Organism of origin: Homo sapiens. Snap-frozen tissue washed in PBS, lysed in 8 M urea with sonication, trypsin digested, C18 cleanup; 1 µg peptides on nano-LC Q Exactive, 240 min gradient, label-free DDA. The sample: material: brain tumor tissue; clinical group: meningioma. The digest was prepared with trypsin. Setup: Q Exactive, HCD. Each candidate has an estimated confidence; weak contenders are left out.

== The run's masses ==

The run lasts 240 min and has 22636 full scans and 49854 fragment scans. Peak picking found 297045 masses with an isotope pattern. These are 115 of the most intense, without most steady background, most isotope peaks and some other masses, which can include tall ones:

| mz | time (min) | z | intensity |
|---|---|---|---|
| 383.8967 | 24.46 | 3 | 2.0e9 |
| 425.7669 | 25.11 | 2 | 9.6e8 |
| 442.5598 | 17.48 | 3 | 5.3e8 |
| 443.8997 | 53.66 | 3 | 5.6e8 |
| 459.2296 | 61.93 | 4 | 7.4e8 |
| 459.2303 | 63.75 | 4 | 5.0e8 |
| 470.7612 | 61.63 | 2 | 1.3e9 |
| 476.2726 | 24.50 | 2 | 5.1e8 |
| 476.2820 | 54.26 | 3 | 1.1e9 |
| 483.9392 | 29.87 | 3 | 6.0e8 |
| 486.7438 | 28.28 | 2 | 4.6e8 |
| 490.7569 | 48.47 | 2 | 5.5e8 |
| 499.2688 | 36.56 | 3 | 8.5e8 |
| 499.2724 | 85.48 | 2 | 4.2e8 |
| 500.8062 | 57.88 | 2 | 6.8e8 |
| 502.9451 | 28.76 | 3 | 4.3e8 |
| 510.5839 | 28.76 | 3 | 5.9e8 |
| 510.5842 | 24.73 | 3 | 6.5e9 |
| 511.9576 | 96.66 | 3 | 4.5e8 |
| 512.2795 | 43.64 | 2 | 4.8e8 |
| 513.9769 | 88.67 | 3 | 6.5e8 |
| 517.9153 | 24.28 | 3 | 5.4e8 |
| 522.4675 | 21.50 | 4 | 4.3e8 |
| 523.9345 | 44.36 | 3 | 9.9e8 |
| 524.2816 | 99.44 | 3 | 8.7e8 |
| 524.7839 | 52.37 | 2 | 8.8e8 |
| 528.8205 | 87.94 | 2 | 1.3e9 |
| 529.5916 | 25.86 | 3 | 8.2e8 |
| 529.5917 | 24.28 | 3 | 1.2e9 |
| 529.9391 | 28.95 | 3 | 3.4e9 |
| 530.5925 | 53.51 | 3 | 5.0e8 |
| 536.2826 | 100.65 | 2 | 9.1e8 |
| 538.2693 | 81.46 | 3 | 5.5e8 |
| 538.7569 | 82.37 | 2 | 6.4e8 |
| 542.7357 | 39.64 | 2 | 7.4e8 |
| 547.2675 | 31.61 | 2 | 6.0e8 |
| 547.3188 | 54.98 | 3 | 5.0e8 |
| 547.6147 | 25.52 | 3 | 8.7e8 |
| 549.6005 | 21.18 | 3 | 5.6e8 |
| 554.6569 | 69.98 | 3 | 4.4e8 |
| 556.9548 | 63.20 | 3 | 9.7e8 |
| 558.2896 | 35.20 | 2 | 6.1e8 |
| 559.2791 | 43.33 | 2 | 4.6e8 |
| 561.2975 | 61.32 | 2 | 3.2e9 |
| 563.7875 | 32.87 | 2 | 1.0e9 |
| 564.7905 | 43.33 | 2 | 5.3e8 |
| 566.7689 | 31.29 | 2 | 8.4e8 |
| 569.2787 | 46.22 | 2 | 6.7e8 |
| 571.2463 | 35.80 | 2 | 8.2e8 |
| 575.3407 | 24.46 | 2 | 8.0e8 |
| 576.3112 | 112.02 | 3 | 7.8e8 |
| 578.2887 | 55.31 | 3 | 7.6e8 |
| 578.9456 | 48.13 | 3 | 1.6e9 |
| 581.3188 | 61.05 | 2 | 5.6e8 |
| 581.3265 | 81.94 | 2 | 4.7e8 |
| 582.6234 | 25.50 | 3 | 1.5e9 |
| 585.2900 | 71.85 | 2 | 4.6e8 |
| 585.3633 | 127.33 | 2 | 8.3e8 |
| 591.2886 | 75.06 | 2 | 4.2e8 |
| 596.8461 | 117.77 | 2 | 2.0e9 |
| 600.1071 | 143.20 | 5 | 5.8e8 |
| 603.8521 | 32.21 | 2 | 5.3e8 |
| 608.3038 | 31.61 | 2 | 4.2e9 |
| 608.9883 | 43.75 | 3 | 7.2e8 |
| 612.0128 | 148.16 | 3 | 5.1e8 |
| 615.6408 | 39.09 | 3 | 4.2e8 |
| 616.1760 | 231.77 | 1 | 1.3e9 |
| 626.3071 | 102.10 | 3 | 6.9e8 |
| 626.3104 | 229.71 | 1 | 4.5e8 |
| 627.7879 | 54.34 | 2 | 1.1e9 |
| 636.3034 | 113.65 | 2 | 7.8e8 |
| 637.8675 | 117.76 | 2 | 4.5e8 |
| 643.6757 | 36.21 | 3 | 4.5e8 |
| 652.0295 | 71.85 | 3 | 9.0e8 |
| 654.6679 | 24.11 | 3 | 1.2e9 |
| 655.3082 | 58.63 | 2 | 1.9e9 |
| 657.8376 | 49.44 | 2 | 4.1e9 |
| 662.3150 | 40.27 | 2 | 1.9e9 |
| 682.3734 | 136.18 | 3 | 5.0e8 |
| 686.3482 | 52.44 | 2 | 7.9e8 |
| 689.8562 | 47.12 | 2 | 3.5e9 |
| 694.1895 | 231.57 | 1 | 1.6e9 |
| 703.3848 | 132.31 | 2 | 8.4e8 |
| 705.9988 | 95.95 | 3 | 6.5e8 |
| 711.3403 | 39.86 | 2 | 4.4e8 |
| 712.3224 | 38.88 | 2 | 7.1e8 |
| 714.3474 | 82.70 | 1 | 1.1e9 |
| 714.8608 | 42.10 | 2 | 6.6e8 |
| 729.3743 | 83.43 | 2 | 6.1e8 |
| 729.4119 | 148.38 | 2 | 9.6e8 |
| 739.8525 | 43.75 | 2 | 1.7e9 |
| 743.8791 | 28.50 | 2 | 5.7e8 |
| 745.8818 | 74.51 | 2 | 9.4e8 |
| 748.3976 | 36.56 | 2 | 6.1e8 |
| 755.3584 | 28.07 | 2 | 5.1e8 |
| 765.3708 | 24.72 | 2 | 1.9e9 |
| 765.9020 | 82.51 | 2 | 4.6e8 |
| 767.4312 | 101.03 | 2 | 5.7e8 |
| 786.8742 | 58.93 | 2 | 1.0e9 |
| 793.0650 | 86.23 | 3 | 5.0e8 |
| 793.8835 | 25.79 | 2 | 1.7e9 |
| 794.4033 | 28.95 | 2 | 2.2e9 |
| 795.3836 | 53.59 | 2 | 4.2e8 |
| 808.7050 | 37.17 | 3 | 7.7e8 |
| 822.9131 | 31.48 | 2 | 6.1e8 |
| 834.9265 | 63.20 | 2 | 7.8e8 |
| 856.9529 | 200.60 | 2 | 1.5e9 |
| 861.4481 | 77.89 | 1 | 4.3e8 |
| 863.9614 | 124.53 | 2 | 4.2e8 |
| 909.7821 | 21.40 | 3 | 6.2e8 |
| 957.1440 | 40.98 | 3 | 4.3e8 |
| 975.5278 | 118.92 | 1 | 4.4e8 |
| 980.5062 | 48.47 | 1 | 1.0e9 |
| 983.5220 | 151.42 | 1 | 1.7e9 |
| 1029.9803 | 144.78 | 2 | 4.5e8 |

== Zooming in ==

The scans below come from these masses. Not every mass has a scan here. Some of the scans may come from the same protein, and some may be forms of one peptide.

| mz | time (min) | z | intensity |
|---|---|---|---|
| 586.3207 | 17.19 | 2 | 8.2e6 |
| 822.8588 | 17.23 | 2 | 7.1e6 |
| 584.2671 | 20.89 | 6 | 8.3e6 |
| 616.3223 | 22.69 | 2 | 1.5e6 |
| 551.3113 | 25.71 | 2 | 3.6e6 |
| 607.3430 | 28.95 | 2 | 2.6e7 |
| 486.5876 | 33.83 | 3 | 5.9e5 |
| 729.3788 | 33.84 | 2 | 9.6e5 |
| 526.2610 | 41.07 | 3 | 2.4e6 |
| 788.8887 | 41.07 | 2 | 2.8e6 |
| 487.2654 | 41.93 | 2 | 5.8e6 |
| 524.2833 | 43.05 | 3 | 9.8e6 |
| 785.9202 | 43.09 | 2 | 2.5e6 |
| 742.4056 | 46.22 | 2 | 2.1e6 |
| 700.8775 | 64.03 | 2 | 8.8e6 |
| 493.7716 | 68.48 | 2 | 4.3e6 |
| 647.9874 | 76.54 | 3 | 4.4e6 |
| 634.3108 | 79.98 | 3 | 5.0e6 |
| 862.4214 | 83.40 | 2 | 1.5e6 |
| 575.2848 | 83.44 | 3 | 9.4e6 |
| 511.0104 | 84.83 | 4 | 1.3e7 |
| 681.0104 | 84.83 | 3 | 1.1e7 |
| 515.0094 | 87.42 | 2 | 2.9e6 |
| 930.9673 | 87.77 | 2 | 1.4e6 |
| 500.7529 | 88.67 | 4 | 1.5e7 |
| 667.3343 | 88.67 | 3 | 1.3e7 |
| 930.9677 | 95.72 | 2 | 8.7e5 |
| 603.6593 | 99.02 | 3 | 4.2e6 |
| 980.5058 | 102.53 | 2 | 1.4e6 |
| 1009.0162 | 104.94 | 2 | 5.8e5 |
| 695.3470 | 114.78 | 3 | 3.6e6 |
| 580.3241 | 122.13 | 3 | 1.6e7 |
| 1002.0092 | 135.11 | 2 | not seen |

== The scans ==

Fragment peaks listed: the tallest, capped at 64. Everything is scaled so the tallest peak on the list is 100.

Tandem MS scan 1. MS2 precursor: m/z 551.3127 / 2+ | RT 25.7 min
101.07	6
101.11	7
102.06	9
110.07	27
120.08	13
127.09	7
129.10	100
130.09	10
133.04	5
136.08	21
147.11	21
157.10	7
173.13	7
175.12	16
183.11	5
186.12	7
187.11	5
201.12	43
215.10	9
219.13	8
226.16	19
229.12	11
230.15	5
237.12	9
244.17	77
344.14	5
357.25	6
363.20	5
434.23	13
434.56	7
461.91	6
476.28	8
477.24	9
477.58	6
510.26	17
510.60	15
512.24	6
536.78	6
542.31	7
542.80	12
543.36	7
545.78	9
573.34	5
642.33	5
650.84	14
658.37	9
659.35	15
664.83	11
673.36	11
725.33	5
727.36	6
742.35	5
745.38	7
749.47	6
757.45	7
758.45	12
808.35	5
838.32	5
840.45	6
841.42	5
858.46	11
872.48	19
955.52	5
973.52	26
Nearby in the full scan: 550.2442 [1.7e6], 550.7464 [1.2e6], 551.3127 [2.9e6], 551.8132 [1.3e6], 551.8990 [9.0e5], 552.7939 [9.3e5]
ID: KTDVDVSLPK (prob. 99%)
Annotation:
- 101.11: a1
- 129.10: y1-H2O
- 130.09: y1-NH3
- 147.11: y1
- 226.16: y2-H2O
- 230.15: b2
- 244.17: y2
- 357.25: y3
- 542.31: parent-H2O++
- 542.80: parent-NH3++
- 658.37: y6
- 727.36: b7-H2O
- 745.38: b7
- 757.45: y7
- 840.45: b8-H2O
- 858.46: b8
- 872.48: y8
- 955.52: b9
- 973.52: y9

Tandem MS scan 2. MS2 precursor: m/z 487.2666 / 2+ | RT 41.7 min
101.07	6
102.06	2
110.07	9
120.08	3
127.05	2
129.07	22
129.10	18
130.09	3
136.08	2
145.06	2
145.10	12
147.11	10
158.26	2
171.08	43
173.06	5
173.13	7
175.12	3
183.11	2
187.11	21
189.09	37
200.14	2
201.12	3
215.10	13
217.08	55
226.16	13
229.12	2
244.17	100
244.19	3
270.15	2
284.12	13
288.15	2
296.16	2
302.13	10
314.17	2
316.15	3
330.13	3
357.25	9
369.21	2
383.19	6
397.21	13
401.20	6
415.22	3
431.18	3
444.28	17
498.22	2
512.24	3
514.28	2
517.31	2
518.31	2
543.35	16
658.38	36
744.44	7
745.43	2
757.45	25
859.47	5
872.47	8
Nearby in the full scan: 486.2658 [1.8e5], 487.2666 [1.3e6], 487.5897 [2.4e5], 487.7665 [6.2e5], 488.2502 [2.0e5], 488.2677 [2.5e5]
Compared with scan 1, the neutral mass is about 128.09 Da lighter. The peaks in common include that scan's y1, y2, y3, y6, y7 and y8.
ID: TDVDVSLPK (prob. 99%)
Annotation:
- 129.10: y1-H2O
- 130.09: y1-NH3
- 147.11: y1
- 173.13: internal SL-CO
- 183.11: internal SL-H2O
- 187.11: internal VS
- 189.09: a2
- 201.12: internal SL
- 215.10: internal DV
- 217.08: b2
- 226.16: y2-H2O
- 244.17: y2
- 284.12: internal DVS-H2O
- 288.15: a3
- 302.13: internal DVS
- 314.17: internal VDV
- 316.15: b3
- 330.13: internal DVD
- 357.25: y3
- 401.20: internal VDVS
- 415.22: internal DVSL
- 431.18: b4
- 444.28: y4
- 512.24: b5-H2O
- 543.35: y5
- 658.38: y6
- 757.45: y7
- 872.47: y8

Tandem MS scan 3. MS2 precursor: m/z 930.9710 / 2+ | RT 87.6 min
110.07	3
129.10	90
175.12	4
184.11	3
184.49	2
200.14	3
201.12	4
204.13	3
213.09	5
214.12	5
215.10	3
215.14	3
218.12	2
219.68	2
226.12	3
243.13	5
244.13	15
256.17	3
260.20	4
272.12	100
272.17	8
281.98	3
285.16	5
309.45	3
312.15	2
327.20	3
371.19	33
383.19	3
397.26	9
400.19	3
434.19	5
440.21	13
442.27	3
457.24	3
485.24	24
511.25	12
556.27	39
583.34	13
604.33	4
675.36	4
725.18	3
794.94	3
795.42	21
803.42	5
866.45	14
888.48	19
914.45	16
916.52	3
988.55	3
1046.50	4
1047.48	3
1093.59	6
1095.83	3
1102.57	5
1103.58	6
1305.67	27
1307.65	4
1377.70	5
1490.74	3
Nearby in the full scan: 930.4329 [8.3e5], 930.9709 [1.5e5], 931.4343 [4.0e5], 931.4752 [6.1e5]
ID: (+57.02)-VDVNAPDVQAPDWHLK (prob. 75%)
Annotation:
- 110.07: imm. H
- 129.10: a1
- 213.09: internal PD
- 214.12: internal VN
- 215.10: internal DV
- 244.13: a2
- 260.20: y2
- 272.12: b2
- 285.16: internal VNA
- 312.15: internal PDV
- 371.19: b3
- 383.19: internal APDV
- 397.26: y3
- 400.19: internal DVNA
- 440.21: internal PDVQ
- 457.24: a4
- 485.24: b4
- 511.25: internal PDVQA
- 556.27: b5
- 583.34: y4
- 795.42: y6
- 866.45: y7
- 1093.59: y9
- 1305.67: y11
- 1490.74: y13

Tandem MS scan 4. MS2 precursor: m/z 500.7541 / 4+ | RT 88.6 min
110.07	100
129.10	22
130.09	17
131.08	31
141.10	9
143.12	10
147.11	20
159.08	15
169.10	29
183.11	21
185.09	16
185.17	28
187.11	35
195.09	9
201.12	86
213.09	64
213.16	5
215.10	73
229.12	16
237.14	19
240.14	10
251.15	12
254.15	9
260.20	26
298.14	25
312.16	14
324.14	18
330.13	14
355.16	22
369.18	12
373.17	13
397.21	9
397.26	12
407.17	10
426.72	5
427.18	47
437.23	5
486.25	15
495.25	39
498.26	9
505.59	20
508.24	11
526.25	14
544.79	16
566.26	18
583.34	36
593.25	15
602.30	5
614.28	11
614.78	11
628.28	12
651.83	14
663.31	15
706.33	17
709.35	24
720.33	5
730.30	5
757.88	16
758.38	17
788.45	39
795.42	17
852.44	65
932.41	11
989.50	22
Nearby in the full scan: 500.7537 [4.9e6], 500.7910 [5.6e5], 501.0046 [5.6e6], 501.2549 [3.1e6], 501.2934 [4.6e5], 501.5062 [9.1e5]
ID: VDISAPDVDVHGPDWHLK (prob. 99%)
Annotation:
- 110.07: imm. H
- 129.10: y1-H2O
- 130.09: y1-NH3
- 131.08: internal SA-CO
- 141.10: internal AP-CO
- 147.11: y1
- 159.08: internal SA
- 169.10: internal AP
- 183.11: internal IS-H2O
- 185.09: internal PD-CO
- 187.11: a2
- 195.09: internal HG
- 201.12: internal IS
- 213.09: internal PD
- 215.10: b2
- 229.12: internal DI
- 237.14: internal VH
- 251.15: internal HL
- 260.20: y2
- 312.16: internal PDV
- 324.14: internal WH
- 330.13: internal DVD
- 397.21: b4-H2O
- 397.26: y3
- 407.17: internal HGPD
- 426.72: y7++
- 427.18: internal PDVD
- 437.23: internal WHL
- 486.25: b5
- 495.25: y8++
- 505.59: y13+++
- 526.25: internal PDVDV
- 544.79: y9++
- 583.34: y4
- 602.30: y10++
- 651.83: y11++
- 663.31: internal PDVDVH
- 709.35: y12++
- 757.88: y13++
- 758.38: y13++ isotope
- 795.42: y6
- 852.44: y7
- 989.50: y8

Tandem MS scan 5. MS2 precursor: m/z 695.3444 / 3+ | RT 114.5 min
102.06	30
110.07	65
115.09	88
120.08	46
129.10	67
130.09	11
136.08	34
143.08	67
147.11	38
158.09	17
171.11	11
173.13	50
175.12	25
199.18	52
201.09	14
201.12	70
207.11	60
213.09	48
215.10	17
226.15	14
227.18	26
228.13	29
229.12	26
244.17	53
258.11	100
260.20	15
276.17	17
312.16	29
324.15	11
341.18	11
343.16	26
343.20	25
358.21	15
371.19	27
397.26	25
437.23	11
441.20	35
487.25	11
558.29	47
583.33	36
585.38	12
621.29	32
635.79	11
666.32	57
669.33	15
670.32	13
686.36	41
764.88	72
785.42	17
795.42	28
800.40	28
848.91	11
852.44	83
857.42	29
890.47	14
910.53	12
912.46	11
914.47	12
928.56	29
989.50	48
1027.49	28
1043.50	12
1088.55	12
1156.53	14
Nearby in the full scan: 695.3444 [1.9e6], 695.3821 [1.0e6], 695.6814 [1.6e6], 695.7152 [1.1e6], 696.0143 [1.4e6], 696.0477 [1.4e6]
ID: (+43.01)-VDINAPDVEVHGPDWHLK (prob. 90%)
Annotation:
- 102.06: imm. E
- 110.07: imm. H
- 115.09: a1
- 129.10: y1-H2O
- 130.09: y1-NH3
- 143.08: b1
- 147.11: y1
- 258.11: b2
- 260.20: y2
- 312.16: internal PDV
- 343.16: internal DIN
- 343.20: a3
- 371.19: b3
- 397.26: y3
- 437.23: internal WHL
- 441.20: internal PDVE
- 583.33: y4
- 764.88: y13++
- 795.42: y6
- 800.40: y14++
- 848.91: y15-NH3++
- 852.44: y7
- 857.42: y15++
- 989.50: y8

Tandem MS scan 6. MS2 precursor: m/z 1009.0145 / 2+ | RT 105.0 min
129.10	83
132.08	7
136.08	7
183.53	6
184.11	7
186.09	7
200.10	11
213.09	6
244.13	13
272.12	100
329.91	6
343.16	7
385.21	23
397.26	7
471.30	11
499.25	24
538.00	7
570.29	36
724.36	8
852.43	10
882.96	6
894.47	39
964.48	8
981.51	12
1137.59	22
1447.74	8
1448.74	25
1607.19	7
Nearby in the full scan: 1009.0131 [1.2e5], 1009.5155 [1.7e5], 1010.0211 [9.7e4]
ID: (+57.02)-VDINAPDVGVQGPDWHLK (prob. 40%)
Annotation:
- 129.10: a1
- 186.09: internal NA
- 213.09: internal PD
- 244.13: a2
- 272.12: b2
- 343.16: internal DIN
- 385.21: b3
- 397.26: y3
- 499.25: b4
- 570.29: b5
- 724.36: y13++
- 852.43: y7
- 1447.74: y13

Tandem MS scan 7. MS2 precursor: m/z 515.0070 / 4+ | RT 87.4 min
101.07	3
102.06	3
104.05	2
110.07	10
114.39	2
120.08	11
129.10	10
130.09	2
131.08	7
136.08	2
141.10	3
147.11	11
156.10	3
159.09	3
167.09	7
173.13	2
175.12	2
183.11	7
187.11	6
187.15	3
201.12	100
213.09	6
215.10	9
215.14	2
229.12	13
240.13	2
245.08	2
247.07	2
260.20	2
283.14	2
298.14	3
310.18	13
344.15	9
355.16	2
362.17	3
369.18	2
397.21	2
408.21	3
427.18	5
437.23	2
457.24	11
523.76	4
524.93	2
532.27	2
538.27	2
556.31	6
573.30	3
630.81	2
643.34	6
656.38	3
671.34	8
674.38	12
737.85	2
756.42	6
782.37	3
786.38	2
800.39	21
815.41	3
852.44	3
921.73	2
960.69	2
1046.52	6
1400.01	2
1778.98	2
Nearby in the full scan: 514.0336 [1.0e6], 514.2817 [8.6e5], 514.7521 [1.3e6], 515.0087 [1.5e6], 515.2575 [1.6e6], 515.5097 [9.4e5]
ID: VDISAPDVDVH(+57.02)GPDWHLK (prob. 40%); or VDISAPDVDVHGPDWH(+57.02)LK (prob. 30%)
Annotation for the leading candidate:
- 110.07: imm. H
- 129.10: y1-H2O
- 130.09: y1-NH3
- 147.11: y1
- 159.09: imm. W
- 187.11: a2
- 215.10: b2
- 260.20: y2
- 310.18: b3-H2O
- 397.21: b4-H2O
- 427.18: internal PDVD
- 437.23: internal WHL
- 523.76: y8++
- 573.30: y9++
- 630.81: y10++
- 671.34: y11-H2O++
- 737.85: b14++
- 786.38: y13++
- 852.44: y7
- 1046.52: y8

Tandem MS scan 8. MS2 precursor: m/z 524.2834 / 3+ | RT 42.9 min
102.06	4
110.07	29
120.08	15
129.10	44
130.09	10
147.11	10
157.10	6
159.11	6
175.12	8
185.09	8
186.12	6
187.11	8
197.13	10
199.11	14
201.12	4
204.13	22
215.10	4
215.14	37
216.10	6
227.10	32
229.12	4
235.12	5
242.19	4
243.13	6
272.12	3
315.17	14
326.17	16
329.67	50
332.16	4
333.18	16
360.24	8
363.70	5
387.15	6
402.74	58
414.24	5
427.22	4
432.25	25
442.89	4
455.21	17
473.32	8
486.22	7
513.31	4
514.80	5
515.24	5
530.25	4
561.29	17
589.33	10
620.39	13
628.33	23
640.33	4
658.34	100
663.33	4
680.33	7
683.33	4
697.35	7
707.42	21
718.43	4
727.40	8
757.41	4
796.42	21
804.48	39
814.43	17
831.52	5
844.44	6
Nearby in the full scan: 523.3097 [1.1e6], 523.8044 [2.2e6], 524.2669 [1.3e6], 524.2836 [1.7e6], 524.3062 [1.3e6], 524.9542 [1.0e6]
ID: IKGDVDVSVPEVEGK (prob. 99%)
Annotation:
- 102.06: imm. E
- 129.10: y1-H2O
- 130.09: y1-NH3
- 147.11: y1
- 186.12: y2-H2O
- 187.11: y2-NH3
- 197.13: internal VP
- 199.11: b4-NH3++
- 201.12: internal EV-CO
- 204.13: y2
- 215.10: internal DV
- 227.10: internal PE
- 229.12: internal EV
- 242.19: b2
- 272.12: internal GDV
- 315.17: y3-H2O
- 326.17: internal VPE
- 329.67: y6++
- 333.18: y3
- 387.15: internal GDVD
- 414.24: b4
- 432.25: y4
- 455.21: internal PEVE
- 513.31: b5
- 561.29: y5
- 628.33: b6
- 640.33: y6-H2O
- 658.34: y6
- 727.40: b7
- 757.41: y7
- 796.42: b8-H2O
- 814.43: b8
- 844.44: y8

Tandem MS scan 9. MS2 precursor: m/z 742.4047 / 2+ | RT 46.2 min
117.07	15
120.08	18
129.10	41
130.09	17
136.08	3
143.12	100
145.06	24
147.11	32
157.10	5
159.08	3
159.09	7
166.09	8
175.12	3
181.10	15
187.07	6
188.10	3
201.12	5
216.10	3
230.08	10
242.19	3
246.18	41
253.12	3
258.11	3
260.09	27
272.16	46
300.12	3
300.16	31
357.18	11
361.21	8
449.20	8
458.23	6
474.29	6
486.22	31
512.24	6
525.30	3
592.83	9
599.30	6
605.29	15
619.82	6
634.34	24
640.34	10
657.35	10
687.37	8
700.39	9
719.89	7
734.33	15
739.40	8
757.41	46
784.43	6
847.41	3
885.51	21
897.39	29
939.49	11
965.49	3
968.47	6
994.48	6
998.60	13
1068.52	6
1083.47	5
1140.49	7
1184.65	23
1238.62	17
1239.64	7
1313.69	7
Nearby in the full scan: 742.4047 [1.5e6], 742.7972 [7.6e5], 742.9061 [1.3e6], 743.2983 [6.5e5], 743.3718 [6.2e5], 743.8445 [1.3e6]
ID: (+57.02)-LEGELKGPELDVK (prob. 85%)
Annotation:
- 129.10: y1-H2O
- 130.09: y1-NH3
- 143.12: a1
- 147.11: y1
- 159.08: internal EG-CO
- 187.07: internal EG
- 242.19: internal LK
- 246.18: y2
- 272.16: a2
- 300.16: b2
- 357.18: b3
- 361.21: y3
- 458.23: a4
- 474.29: y4
- 486.22: b4
- 592.83: y11++
- 599.30: b5
- 619.82: b11++
- 657.35: y12++
- 700.39: y6
- 739.40: y7-H2O
- 757.41: y7
- 784.43: b7
- 885.51: y8
- 1184.65: y11
- 1238.62: b11
- 1313.69: y12

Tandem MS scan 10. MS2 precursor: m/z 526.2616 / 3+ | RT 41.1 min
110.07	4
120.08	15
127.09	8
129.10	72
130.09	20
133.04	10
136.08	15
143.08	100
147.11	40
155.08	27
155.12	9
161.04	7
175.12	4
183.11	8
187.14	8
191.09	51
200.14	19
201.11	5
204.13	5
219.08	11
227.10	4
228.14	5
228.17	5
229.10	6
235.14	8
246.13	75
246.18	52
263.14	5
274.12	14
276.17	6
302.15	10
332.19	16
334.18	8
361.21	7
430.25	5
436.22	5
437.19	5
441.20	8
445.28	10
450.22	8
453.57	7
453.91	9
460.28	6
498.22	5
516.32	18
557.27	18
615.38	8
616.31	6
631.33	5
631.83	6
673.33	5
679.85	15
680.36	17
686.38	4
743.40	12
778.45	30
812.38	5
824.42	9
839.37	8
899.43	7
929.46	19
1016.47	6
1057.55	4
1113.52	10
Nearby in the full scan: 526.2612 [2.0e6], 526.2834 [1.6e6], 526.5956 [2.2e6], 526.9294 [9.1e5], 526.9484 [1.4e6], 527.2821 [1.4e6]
ID: SMPGFKGEGPEVDVK (prob. 99%)
Annotation:
- 120.08: imm. F
- 129.10: y1-H2O
- 130.09: y1-NH3
- 147.11: y1
- 191.09: a2
- 219.08: b2
- 228.17: y2-H2O
- 246.18: y2
- 302.15: internal PGF
- 361.21: y3
- 430.25: internal PGFK
- 441.20: internal PEVD
- 453.57: y13+++
- 453.91: y13+++ isotope
- 460.28: y4
- 616.31: internal PGFKGE
- 631.33: y12++
- 631.83: y12++ isotope
- 679.85: y13++
- 680.36: y13++ isotope
- 686.38: y6
- 743.40: y7
- 929.46: y9
- 1057.55: y10

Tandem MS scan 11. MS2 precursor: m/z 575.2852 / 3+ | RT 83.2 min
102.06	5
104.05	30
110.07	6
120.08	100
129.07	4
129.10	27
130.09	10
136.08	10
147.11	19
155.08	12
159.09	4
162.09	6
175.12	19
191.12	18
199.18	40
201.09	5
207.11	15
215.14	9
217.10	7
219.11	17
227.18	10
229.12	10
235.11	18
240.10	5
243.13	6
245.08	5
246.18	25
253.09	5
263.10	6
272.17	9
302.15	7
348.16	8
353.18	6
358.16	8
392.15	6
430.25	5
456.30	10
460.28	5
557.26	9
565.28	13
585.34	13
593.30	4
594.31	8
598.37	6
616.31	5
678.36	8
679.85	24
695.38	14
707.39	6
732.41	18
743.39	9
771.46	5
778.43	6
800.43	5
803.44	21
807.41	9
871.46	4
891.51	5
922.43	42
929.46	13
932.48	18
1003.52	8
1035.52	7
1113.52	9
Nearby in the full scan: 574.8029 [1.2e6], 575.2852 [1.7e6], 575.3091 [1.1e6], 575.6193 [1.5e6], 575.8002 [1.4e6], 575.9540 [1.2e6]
Against scan 10, the neutral mass is about 147.07 Da heavier. Recurring here: that scan's y1, y2, y4, y7, y9 and y13++.
ID: FSMPGFKGEGPEVDVK (prob. 90%)
Annotation:
- 102.06: imm. E
- 104.05: imm. M
- 120.08: imm. F
- 129.10: y1-H2O
- 130.09: y1-NH3
- 147.11: y1
- 207.11: a2
- 217.10: b2-H2O
- 235.11: b2
- 246.18: y2
- 302.15: internal PGF
- 430.25: internal PGFK
- 460.28: y4
- 594.31: y11-NH3++
- 616.31: internal PGFKGE
- 679.85: y13++
- 743.39: y7
- 929.46: y9

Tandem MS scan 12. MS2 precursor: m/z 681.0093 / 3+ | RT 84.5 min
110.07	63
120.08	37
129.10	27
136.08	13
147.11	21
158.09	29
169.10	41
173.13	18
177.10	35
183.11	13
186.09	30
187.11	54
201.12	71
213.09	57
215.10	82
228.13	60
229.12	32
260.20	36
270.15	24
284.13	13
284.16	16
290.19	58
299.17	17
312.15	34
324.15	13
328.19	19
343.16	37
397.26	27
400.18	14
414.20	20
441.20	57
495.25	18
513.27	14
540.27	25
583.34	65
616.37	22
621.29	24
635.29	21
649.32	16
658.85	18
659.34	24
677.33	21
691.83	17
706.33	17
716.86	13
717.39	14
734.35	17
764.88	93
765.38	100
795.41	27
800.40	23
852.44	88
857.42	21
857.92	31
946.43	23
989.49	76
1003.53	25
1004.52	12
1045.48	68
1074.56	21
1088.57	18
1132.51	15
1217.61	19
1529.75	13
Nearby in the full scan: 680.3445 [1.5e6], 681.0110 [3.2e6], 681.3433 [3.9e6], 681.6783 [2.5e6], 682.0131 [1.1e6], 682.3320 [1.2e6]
Relative to scan 5, the neutral mass is about 43.01 Da lighter. The peaks in common include that scan's y3, y4, y6, y7, y8, y13++, y14++ and y15++. Moved by the same mass: that scan's b2 to 215.10, b3 to 328.19.
ID: VDINAPDVEVHGPDWHLK (prob. 99%)
Annotation:
- 110.07: imm. H
- 129.10: y1-H2O
- 147.11: y1
- 187.11: a2
- 215.10: b2
- 260.20: y2
- 284.13: internal APD
- 299.17: internal INA
- 312.15: internal PDV
- 328.19: b3
- 343.16: internal DIN
- 397.26: y3
- 414.20: internal DINA
- 441.20: internal PDVE
- 495.25: y8++
- 513.27: b5
- 540.27: internal PDVEV
- 583.34: y4
- 658.85: y11++
- 677.33: internal PDVEVH
- 764.88: y13++
- 765.38: y13++ isotope
- 795.41: y6
- 800.40: y14++
- 852.44: y7
- 857.42: y15++
- 857.92: y15++ isotope
- 989.49: y8
- 1088.57: y9
- 1217.61: y10

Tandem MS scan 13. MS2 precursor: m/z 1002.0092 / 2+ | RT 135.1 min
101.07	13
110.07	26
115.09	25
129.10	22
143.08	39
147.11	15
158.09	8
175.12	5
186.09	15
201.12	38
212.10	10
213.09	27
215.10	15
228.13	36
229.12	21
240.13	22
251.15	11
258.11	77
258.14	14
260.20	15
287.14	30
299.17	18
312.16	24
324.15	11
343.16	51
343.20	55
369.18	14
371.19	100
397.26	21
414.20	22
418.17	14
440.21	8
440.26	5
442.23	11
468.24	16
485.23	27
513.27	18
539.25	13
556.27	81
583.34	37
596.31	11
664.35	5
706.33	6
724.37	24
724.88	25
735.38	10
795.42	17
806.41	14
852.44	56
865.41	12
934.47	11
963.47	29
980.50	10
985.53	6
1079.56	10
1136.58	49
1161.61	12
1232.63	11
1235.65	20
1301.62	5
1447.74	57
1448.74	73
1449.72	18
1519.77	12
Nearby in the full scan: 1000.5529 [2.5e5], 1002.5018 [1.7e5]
ID: (+43.01)-VDINAPDVGVQGPDWHLK (prob. 90%)
Annotation:
- 101.07: imm. Q
- 110.07: imm. H
- 115.09: a1
- 129.10: y1-H2O
- 143.08: b1
- 147.11: y1
- 158.09: internal NA-CO
- 186.09: internal NA
- 201.12: internal DI-CO
- 213.09: internal PD
- 215.10: internal DV
- 228.13: internal IN
- 229.12: internal DI
- 251.15: internal HL
- 258.11: b2
- 260.20: y2
- 299.17: internal INA
- 312.16: internal PDV
- 324.15: internal WH
- 343.16: internal DIN
- 343.20: a3
- 369.18: internal PDVG
- 371.19: b3
- 397.26: y3
- 414.20: internal DINA
- 468.24: internal PDVGV
- 485.23: b4
- 556.27: b5
- 583.34: y4
- 596.31: internal PDVGVQ
- 724.37: y13++
- 724.88: y13++ isotope
- 795.42: y6
- 852.44: y7
- 963.47: y8-NH3
- 980.50: y8
- 1079.56: y9
- 1136.58: y10
- 1235.65: y11
- 1447.74: y13
- 1448.74: y13 isotope

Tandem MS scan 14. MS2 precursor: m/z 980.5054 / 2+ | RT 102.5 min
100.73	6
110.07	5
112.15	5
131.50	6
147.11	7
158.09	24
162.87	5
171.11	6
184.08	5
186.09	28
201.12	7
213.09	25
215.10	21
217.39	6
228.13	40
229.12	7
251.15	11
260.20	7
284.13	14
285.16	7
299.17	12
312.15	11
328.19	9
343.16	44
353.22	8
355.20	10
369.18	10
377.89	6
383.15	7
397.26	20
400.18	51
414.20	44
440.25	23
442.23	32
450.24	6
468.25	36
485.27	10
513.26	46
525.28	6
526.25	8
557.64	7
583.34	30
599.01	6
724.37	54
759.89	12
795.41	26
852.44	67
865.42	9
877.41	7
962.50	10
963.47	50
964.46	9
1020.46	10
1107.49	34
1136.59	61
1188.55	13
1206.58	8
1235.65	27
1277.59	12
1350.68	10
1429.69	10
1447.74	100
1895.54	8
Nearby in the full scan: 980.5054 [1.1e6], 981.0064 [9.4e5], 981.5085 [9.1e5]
Relative to scan 13, the neutral mass is about 43.01 Da lighter. The peaks in common include that scan's y3, y4, y6, y7, y10, y11, y13 and y13++. Shifted by that mass: scan 13's b2 to 215.10, b3 to 328.19, b4 to 442.23, b5 to 513.26.
ID: VDINAPDVGVQGPDWHLK (prob. 99%)
Annotation:
- 110.07: imm. H
- 147.11: y1
- 158.09: internal NA-CO
- 186.09: internal NA
- 201.12: internal DI-CO
- 213.09: internal PD
- 215.10: b2
- 228.13: internal IN
- 229.12: internal DI
- 251.15: internal HL
- 260.20: y2
- 284.13: internal APD
- 285.16: internal GVQ
- 299.17: internal INA
- 312.15: internal PDV
- 328.19: b3
- 343.16: internal DIN
- 369.18: internal PDVG
- 397.26: y3
- 414.20: internal DINA
- 442.23: b4
- 468.25: internal PDVGV
- 485.27: a5
- 513.26: b5
- 583.34: y4
- 724.37: y13++
- 759.89: y14++
- 795.41: y6
- 852.44: y7
- 962.50: b10-H2O
- 963.47: b10-NH3
- 1136.59: y10
- 1235.65: y11
- 1350.68: y12
- 1447.74: y13

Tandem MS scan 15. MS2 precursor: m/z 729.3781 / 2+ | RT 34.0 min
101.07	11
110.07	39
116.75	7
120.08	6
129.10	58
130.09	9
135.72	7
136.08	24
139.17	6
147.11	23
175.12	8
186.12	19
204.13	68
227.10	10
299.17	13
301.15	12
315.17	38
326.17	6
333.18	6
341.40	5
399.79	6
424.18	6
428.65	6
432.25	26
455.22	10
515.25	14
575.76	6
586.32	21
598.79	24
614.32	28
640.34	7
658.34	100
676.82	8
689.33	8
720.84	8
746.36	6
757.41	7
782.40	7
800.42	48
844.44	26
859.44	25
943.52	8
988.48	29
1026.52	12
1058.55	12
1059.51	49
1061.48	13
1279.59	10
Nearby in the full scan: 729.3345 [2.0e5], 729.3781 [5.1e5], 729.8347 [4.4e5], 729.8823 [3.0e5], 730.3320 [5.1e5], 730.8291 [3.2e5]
Against scan 8, the neutral mass is about 113.09 Da lighter. The peaks in common include that scan's y1, y2, y3, y4, y6, y7 and y8. Moved by the same mass: that scan's b4 to 301.15 (b3 here), b6 to 515.25 (b5 here), b7 to 614.32 (b6 here).
ID: KGDVDVSVPEVEGK (prob. 99%)
Annotation:
- 129.10: y1-H2O
- 130.09: y1-NH3
- 147.11: y1
- 186.12: b2
- 204.13: y2
- 227.10: internal PE
- 301.15: b3
- 315.17: y3-H2O
- 326.17: internal VPE
- 333.18: y3
- 432.25: y4
- 455.22: internal PEVE
- 515.25: b5
- 586.32: a6
- 614.32: b6
- 640.34: y6-H2O
- 658.34: y6
- 757.41: y7
- 782.40: b8-H2O
- 800.42: b8
- 844.44: y8
- 943.52: y9
- 1026.52: b10
- 1058.55: y10

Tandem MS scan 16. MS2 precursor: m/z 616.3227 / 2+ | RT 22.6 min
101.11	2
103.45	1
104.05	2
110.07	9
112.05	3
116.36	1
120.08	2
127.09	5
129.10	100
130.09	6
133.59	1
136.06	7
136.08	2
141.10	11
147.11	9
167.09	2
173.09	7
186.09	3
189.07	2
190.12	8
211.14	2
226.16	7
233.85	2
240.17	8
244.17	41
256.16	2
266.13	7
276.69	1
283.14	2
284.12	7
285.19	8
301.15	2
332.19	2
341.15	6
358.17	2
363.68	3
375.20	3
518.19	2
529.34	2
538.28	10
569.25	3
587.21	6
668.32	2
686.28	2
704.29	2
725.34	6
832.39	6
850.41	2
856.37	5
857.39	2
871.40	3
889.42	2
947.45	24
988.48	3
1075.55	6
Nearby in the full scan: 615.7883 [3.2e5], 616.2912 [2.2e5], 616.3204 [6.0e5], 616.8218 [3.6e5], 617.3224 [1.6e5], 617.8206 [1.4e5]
ID: (+57.02)-VKGDMDVSVPK (prob. 90%)
Annotation:
- 101.11: imm. K
- 104.05: imm. M
- 129.10: a1
- 130.09: y1-NH3
- 147.11: y1
- 226.16: y2-H2O
- 244.17: y2
- 256.16: y5-H2O++
- 285.19: b2
- 301.15: internal KGD
- 529.34: y5
- 538.28: y10++
- 686.28: b6-NH3
- 871.40: b8-H2O
- 889.42: b8
- 947.45: y9
- 988.48: b9
- 1075.55: y10

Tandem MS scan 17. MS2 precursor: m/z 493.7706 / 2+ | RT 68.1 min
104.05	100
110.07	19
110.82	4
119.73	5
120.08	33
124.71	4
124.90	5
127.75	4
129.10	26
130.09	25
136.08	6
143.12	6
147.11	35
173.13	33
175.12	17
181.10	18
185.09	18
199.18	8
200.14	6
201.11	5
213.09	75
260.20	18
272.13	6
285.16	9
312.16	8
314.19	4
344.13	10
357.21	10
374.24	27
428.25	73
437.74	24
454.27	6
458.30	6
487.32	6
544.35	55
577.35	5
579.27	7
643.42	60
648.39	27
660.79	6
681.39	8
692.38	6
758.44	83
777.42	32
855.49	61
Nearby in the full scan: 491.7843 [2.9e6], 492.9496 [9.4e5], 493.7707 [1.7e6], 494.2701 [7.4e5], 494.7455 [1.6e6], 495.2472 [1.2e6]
ID: MPDVGLNLK (prob. 99%)
Annotation:
- 104.05: imm. M
- 129.10: y1-H2O
- 130.09: y1-NH3
- 147.11: y1
- 185.09: internal PD-CO
- 201.11: a2
- 213.09: internal PD
- 260.20: y2
- 272.13: internal DVG
- 285.16: internal GLN
- 312.16: internal PDV
- 344.13: b3
- 357.21: y3-NH3
- 374.24: y3
- 428.25: y8++
- 487.32: y4
- 544.35: y5
- 643.42: y6
- 758.44: y7
- 855.49: y8

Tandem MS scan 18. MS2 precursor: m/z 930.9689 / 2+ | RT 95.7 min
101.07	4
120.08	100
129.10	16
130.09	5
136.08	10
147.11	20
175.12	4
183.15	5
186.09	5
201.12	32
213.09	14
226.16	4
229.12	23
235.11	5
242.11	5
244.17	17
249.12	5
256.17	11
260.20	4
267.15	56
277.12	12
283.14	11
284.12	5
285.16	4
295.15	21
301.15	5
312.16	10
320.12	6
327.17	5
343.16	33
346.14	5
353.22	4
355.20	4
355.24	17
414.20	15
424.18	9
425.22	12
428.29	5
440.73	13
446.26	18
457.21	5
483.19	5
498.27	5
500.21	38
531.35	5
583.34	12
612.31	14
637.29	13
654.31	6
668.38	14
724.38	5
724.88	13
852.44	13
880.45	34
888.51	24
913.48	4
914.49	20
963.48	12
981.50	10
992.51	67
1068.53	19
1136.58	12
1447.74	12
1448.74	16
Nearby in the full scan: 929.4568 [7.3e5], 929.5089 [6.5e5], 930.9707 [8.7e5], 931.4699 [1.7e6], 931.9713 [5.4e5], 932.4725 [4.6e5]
Relative to scan 14, this peptide measures about 99.07 Da lighter. Recurring here: scan 14's y1, y2, y4, y7, y10, y13 and y13++. Shifted by that mass: that scan's b3 to 229.12 (b2 here), b4 to 343.16 (b3 here), b5 to 414.20 (b4 here).
ID: DINAPDVGVQGPDWHLK (prob. 99%)
Annotation:
- 101.07: imm. Q
- 129.10: y1-H2O
- 130.09: y1-NH3
- 147.11: y1
- 201.12: a2
- 229.12: b2
- 256.17: internal VGV
- 260.20: y2
- 283.14: internal NAP
- 284.12: internal APD
- 285.16: internal GVQ
- 312.16: internal PDV
- 343.16: b3
- 414.20: b4
- 583.34: y4
- 724.38: y13++
- 852.44: y7
- 963.48: y8-NH3
- 1136.58: y10
- 1447.74: y13
- 1448.74: y13 isotope

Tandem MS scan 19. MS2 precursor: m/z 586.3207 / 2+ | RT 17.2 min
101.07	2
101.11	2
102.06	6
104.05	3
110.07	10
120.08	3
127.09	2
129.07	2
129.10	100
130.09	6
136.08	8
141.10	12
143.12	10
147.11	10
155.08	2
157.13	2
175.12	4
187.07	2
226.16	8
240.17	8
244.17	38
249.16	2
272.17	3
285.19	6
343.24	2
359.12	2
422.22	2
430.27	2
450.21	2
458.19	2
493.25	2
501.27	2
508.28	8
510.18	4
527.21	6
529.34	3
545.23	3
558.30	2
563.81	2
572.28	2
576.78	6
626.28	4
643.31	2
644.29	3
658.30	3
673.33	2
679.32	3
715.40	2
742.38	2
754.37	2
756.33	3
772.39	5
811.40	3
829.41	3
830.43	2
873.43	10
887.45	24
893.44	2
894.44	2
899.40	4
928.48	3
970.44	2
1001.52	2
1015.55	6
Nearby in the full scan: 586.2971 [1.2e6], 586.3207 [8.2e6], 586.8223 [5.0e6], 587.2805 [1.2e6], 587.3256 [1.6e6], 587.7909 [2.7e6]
ID: (+57.02)-VKGDADVSVPK (prob. 90%)
Annotation:
- 101.11: imm. K
- 129.10: a1
- 130.09: y1-NH3
- 147.11: y1
- 187.07: internal DA
- 226.16: y2-H2O
- 244.17: y2
- 285.19: b2
- 343.24: y3
- 359.12: internal GDAD
- 430.27: y4
- 508.28: y10++
- 529.34: y5
- 626.28: b6-NH3
- 643.31: b6
- 715.40: y7
- 742.38: b7
- 811.40: b8-H2O
- 829.41: b8
- 830.43: y8
- 887.45: y9
- 928.48: b9
- 1015.55: y10

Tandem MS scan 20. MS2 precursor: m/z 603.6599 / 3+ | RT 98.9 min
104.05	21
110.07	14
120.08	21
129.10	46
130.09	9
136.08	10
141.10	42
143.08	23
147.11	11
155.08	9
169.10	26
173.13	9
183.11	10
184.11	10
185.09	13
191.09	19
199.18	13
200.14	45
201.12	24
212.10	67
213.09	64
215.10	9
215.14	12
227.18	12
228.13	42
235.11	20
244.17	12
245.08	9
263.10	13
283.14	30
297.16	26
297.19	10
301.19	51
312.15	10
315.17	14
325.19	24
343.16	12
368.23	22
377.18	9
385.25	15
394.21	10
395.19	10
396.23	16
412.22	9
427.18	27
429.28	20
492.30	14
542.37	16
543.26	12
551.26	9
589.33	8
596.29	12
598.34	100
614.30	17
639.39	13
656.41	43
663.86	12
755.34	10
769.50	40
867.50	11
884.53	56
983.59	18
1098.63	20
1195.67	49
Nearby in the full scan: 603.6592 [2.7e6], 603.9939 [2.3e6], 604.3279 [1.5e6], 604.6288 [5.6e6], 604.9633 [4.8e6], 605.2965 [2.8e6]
ID: APNISMPDVDLNLKGPK (prob. 99%)
Annotation:
- 104.05: imm. M
- 129.10: y1-H2O
- 130.09: y1-NH3
- 141.10: a2
- 147.11: y1
- 155.08: internal GP
- 169.10: b2
- 173.13: internal IS-CO
- 183.11: internal IS-H2O
- 184.11: internal PN-CO
- 185.09: internal PD-CO
- 200.14: internal NI-CO
- 201.12: internal IS
- 212.10: internal PN
- 213.09: internal PD
- 215.10: internal DV
- 228.13: internal NI
- 244.17: y2
- 283.14: b3
- 297.16: internal NIS-H2O
- 301.19: y3
- 312.15: internal PDV
- 315.17: internal NIS
- 325.19: internal PNI
- 343.16: internal DLN
- 368.23: a4
- 385.25: y7++
- 396.23: b4
- 412.22: internal PNIS
- 427.18: internal PDVD
- 429.28: y4
- 492.30: y9++
- 542.37: y5
- 543.26: internal PNISM
- 589.33: y11-H2O++
- 596.29: b6-H2O
- 598.34: y11++
- 614.30: b6
- 639.39: y6-NH3
- 656.41: y6
- 663.86: y12++
- 769.50: y7
- 867.50: y8-NH3
- 884.53: y8
- 983.59: y9
- 1195.67: y11

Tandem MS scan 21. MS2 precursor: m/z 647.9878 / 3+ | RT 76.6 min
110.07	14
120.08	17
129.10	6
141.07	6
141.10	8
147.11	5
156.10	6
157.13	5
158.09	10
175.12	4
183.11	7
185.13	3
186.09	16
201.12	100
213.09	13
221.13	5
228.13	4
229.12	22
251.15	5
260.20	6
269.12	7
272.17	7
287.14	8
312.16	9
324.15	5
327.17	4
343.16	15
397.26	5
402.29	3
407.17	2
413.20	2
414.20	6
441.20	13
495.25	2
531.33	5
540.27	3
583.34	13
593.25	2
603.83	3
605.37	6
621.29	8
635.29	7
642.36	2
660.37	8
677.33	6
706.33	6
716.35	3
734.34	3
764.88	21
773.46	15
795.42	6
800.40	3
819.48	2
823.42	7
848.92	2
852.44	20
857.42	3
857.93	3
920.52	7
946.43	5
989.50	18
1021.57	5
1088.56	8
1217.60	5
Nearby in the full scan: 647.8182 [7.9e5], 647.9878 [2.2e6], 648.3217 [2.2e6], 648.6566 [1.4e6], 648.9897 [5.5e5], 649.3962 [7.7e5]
Against scan 12, this peptide measures about 99.06 Da lighter. Shared peaks include that scan's y7, y8, y8++, y9, y10, y13++, y14++ and y15++. Moved by the same mass: that scan's b3 to 229.12 (b2 here), b5 to 414.20 (b4 here).
ID: DINAPDVEVHGPDWHLK (prob. 99%)
Annotation:
- 110.07: imm. H
- 129.10: y1-H2O
- 147.11: y1
- 158.09: internal NA-CO
- 186.09: internal NA
- 201.12: a2
- 213.09: internal PD
- 228.13: internal IN
- 229.12: b2
- 251.15: internal HL
- 260.20: y2
- 312.16: internal PDV
- 324.15: internal WH
- 343.16: b3
- 397.26: y3
- 407.17: internal HGPD
- 414.20: b4
- 441.20: internal PDVE
- 495.25: y8++
- 540.27: internal PDVEV
- 583.34: y4
- 677.33: internal PDVEVH
- 716.35: y12++
- 764.88: y13++
- 795.42: y6
- 800.40: y14++
- 848.92: y15-NH3++
- 852.44: y7
- 857.42: y15++
- 989.50: y8
- 1088.56: y9
- 1217.60: y10

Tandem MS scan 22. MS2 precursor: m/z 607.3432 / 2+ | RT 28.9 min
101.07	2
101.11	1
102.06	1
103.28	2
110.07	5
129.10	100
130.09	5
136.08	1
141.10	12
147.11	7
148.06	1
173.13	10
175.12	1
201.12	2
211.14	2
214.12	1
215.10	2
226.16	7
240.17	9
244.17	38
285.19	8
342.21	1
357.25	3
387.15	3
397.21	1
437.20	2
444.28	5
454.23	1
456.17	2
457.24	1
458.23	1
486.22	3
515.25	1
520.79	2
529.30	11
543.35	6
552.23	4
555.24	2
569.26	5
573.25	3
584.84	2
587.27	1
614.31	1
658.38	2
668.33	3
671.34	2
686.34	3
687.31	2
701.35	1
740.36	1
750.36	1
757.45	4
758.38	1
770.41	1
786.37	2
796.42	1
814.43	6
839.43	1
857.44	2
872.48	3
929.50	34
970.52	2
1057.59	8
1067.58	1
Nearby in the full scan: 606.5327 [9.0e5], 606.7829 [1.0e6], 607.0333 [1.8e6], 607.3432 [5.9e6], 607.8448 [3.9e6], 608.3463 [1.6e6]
ID: (+57.02)-VKGDVDVSLPK (prob. 90%)
Annotation:
- 101.11: imm. K
- 129.10: a1
- 130.09: y1-NH3
- 147.11: y1
- 173.13: internal SL-CO
- 201.12: internal SL
- 211.14: internal LP
- 215.10: internal DV
- 226.16: y2-H2O
- 244.17: y2
- 285.19: b2
- 342.21: b3
- 357.25: y3
- 387.15: internal GDVD
- 444.28: y4
- 457.24: b4
- 520.79: y10-NH3++
- 529.30: y10++
- 543.35: y5
- 658.38: y6
- 671.34: b6
- 757.45: y7
- 770.41: b7
- 839.43: b8-H2O
- 857.44: b8
- 872.48: y8
- 929.50: y9
- 970.52: b9
- 1057.59: y10
- 1067.58: b10

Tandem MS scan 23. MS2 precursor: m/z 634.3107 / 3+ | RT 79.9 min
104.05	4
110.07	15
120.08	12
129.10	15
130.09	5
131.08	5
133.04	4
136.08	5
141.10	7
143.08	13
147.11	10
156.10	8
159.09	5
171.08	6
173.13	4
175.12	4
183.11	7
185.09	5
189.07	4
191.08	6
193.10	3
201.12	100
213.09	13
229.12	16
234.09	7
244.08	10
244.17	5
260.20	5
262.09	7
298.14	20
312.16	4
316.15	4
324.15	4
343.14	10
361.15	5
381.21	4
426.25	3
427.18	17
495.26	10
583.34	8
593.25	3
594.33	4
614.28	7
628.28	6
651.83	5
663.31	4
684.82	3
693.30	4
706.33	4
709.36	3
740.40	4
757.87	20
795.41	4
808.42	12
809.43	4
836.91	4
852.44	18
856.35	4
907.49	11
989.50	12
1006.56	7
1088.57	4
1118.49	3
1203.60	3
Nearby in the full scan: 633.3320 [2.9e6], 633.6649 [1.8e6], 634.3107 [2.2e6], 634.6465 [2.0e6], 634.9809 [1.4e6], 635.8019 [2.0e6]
Relative to scan 4, this peptide measures about 99.08 Da lighter. Shared peaks include that scan's y4, y6, y7, y8, y8++, y11++, y12++ and y13++.
ID: DISAPDVDVHGPDWHLK (prob. 99%)
Annotation:
- 110.07: imm. H
- 129.10: y1-H2O
- 130.09: y1-NH3
- 147.11: y1
- 159.09: imm. W
- 185.09: internal PD-CO
- 201.12: a2
- 213.09: internal PD
- 229.12: b2
- 260.20: y2
- 298.14: b3-H2O
- 312.16: internal PDV
- 316.15: b3
- 324.15: internal WH
- 427.18: internal PDVD
- 495.26: y8++
- 583.34: y4
- 651.83: y11++
- 663.31: internal PDVDVH
- 709.36: y12++
- 757.87: y13++
- 795.41: y6
- 836.91: y15++
- 852.44: y7
- 989.50: y8
- 1088.57: y9
- 1203.60: y10

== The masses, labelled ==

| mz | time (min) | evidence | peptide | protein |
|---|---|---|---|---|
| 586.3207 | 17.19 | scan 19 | (+57.02)-VKGDADVSVPK | AHNAK |
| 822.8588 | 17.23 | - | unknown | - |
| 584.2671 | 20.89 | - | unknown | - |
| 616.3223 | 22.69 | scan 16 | (+57.02)-VKGDMDVSVPK | AHNAK |
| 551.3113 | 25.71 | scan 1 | KTDVDVSLPK | AHNAK |
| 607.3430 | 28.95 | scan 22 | (+57.02)-VKGDVDVSLPK | AHNAK |
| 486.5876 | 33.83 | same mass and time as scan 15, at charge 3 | KGDVDVSVPEVEGK | AHNAK |
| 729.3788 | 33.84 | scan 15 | KGDVDVSVPEVEGK | AHNAK |
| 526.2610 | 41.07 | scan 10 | SMPGFKGEGPEVDVK | AHNAK |
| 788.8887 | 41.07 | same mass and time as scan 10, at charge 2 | SMPGFKGEGPEVDVK | AHNAK |
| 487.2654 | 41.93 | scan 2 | TDVDVSLPK | AHNAK |
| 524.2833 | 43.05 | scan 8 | IKGDVDVSVPEVEGK | AHNAK |
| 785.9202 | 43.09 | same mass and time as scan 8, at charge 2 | IKGDVDVSVPEVEGK | AHNAK |
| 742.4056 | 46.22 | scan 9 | (+57.02)-LEGELKGPELDVK | AHNAK |
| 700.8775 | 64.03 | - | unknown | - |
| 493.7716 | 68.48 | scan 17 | MPDVGLNLK | AHNAK |
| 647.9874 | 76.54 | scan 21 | DINAPDVEVHGPDWHLK | AHNAK |
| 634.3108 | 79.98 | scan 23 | DISAPDVDVHGPDWHLK | AHNAK |
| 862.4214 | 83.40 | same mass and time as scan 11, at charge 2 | FSMPGFKGEGPEVDVK | AHNAK |
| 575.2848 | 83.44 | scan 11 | FSMPGFKGEGPEVDVK | AHNAK |
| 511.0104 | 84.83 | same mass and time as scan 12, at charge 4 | VDINAPDVEVHGPDWHLK | AHNAK |
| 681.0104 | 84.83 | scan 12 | VDINAPDVEVHGPDWHLK | AHNAK |
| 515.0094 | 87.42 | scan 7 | VDISAPDVDVH(+57.02)GPDWHLK (only a guess) | AHNAK, if the peptide is right |
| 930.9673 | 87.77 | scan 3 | (+57.02)-VDVNAPDVQAPDWHLK (uncertain) | AHNAK, if the peptide is right |
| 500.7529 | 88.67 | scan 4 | VDISAPDVDVHGPDWHLK | AHNAK |
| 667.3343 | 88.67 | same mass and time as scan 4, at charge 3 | VDISAPDVDVHGPDWHLK | AHNAK |
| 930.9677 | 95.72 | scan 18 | DINAPDVGVQGPDWHLK | AHNAK |
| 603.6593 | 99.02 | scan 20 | APNISMPDVDLNLKGPK | AHNAK |
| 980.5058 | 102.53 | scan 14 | VDINAPDVGVQGPDWHLK | AHNAK |
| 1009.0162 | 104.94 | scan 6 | (+57.02)-VDINAPDVGVQGPDWHLK (only a guess) | AHNAK, if the peptide is right |
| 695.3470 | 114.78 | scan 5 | (+43.01)-VDINAPDVEVHGPDWHLK | AHNAK |
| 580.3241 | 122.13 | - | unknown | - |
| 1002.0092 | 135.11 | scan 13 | (+43.01)-VDINAPDVGVQGPDWHLK | AHNAK |

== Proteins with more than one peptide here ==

- Scans 1, 2, 4, 5, 8, 9, 10, 11, 12, 13, 14, 15, 16, 17, 18, 19, 20, 21, 22 and 23: 18 peptides of Neuroblast differentiation-associated protein AHNAK (AHNAK, Q09666). These scans cover residues 1364-1381, 1390-1405, 1492-1509, 1581-1589, 1594-1603, 1667-1677, 1869-1879, 2131-2141, 2337-2349, 2450-2481 and 2620-2637 of its 5890 residues. Scans 3, 6 and 7 may belong here too.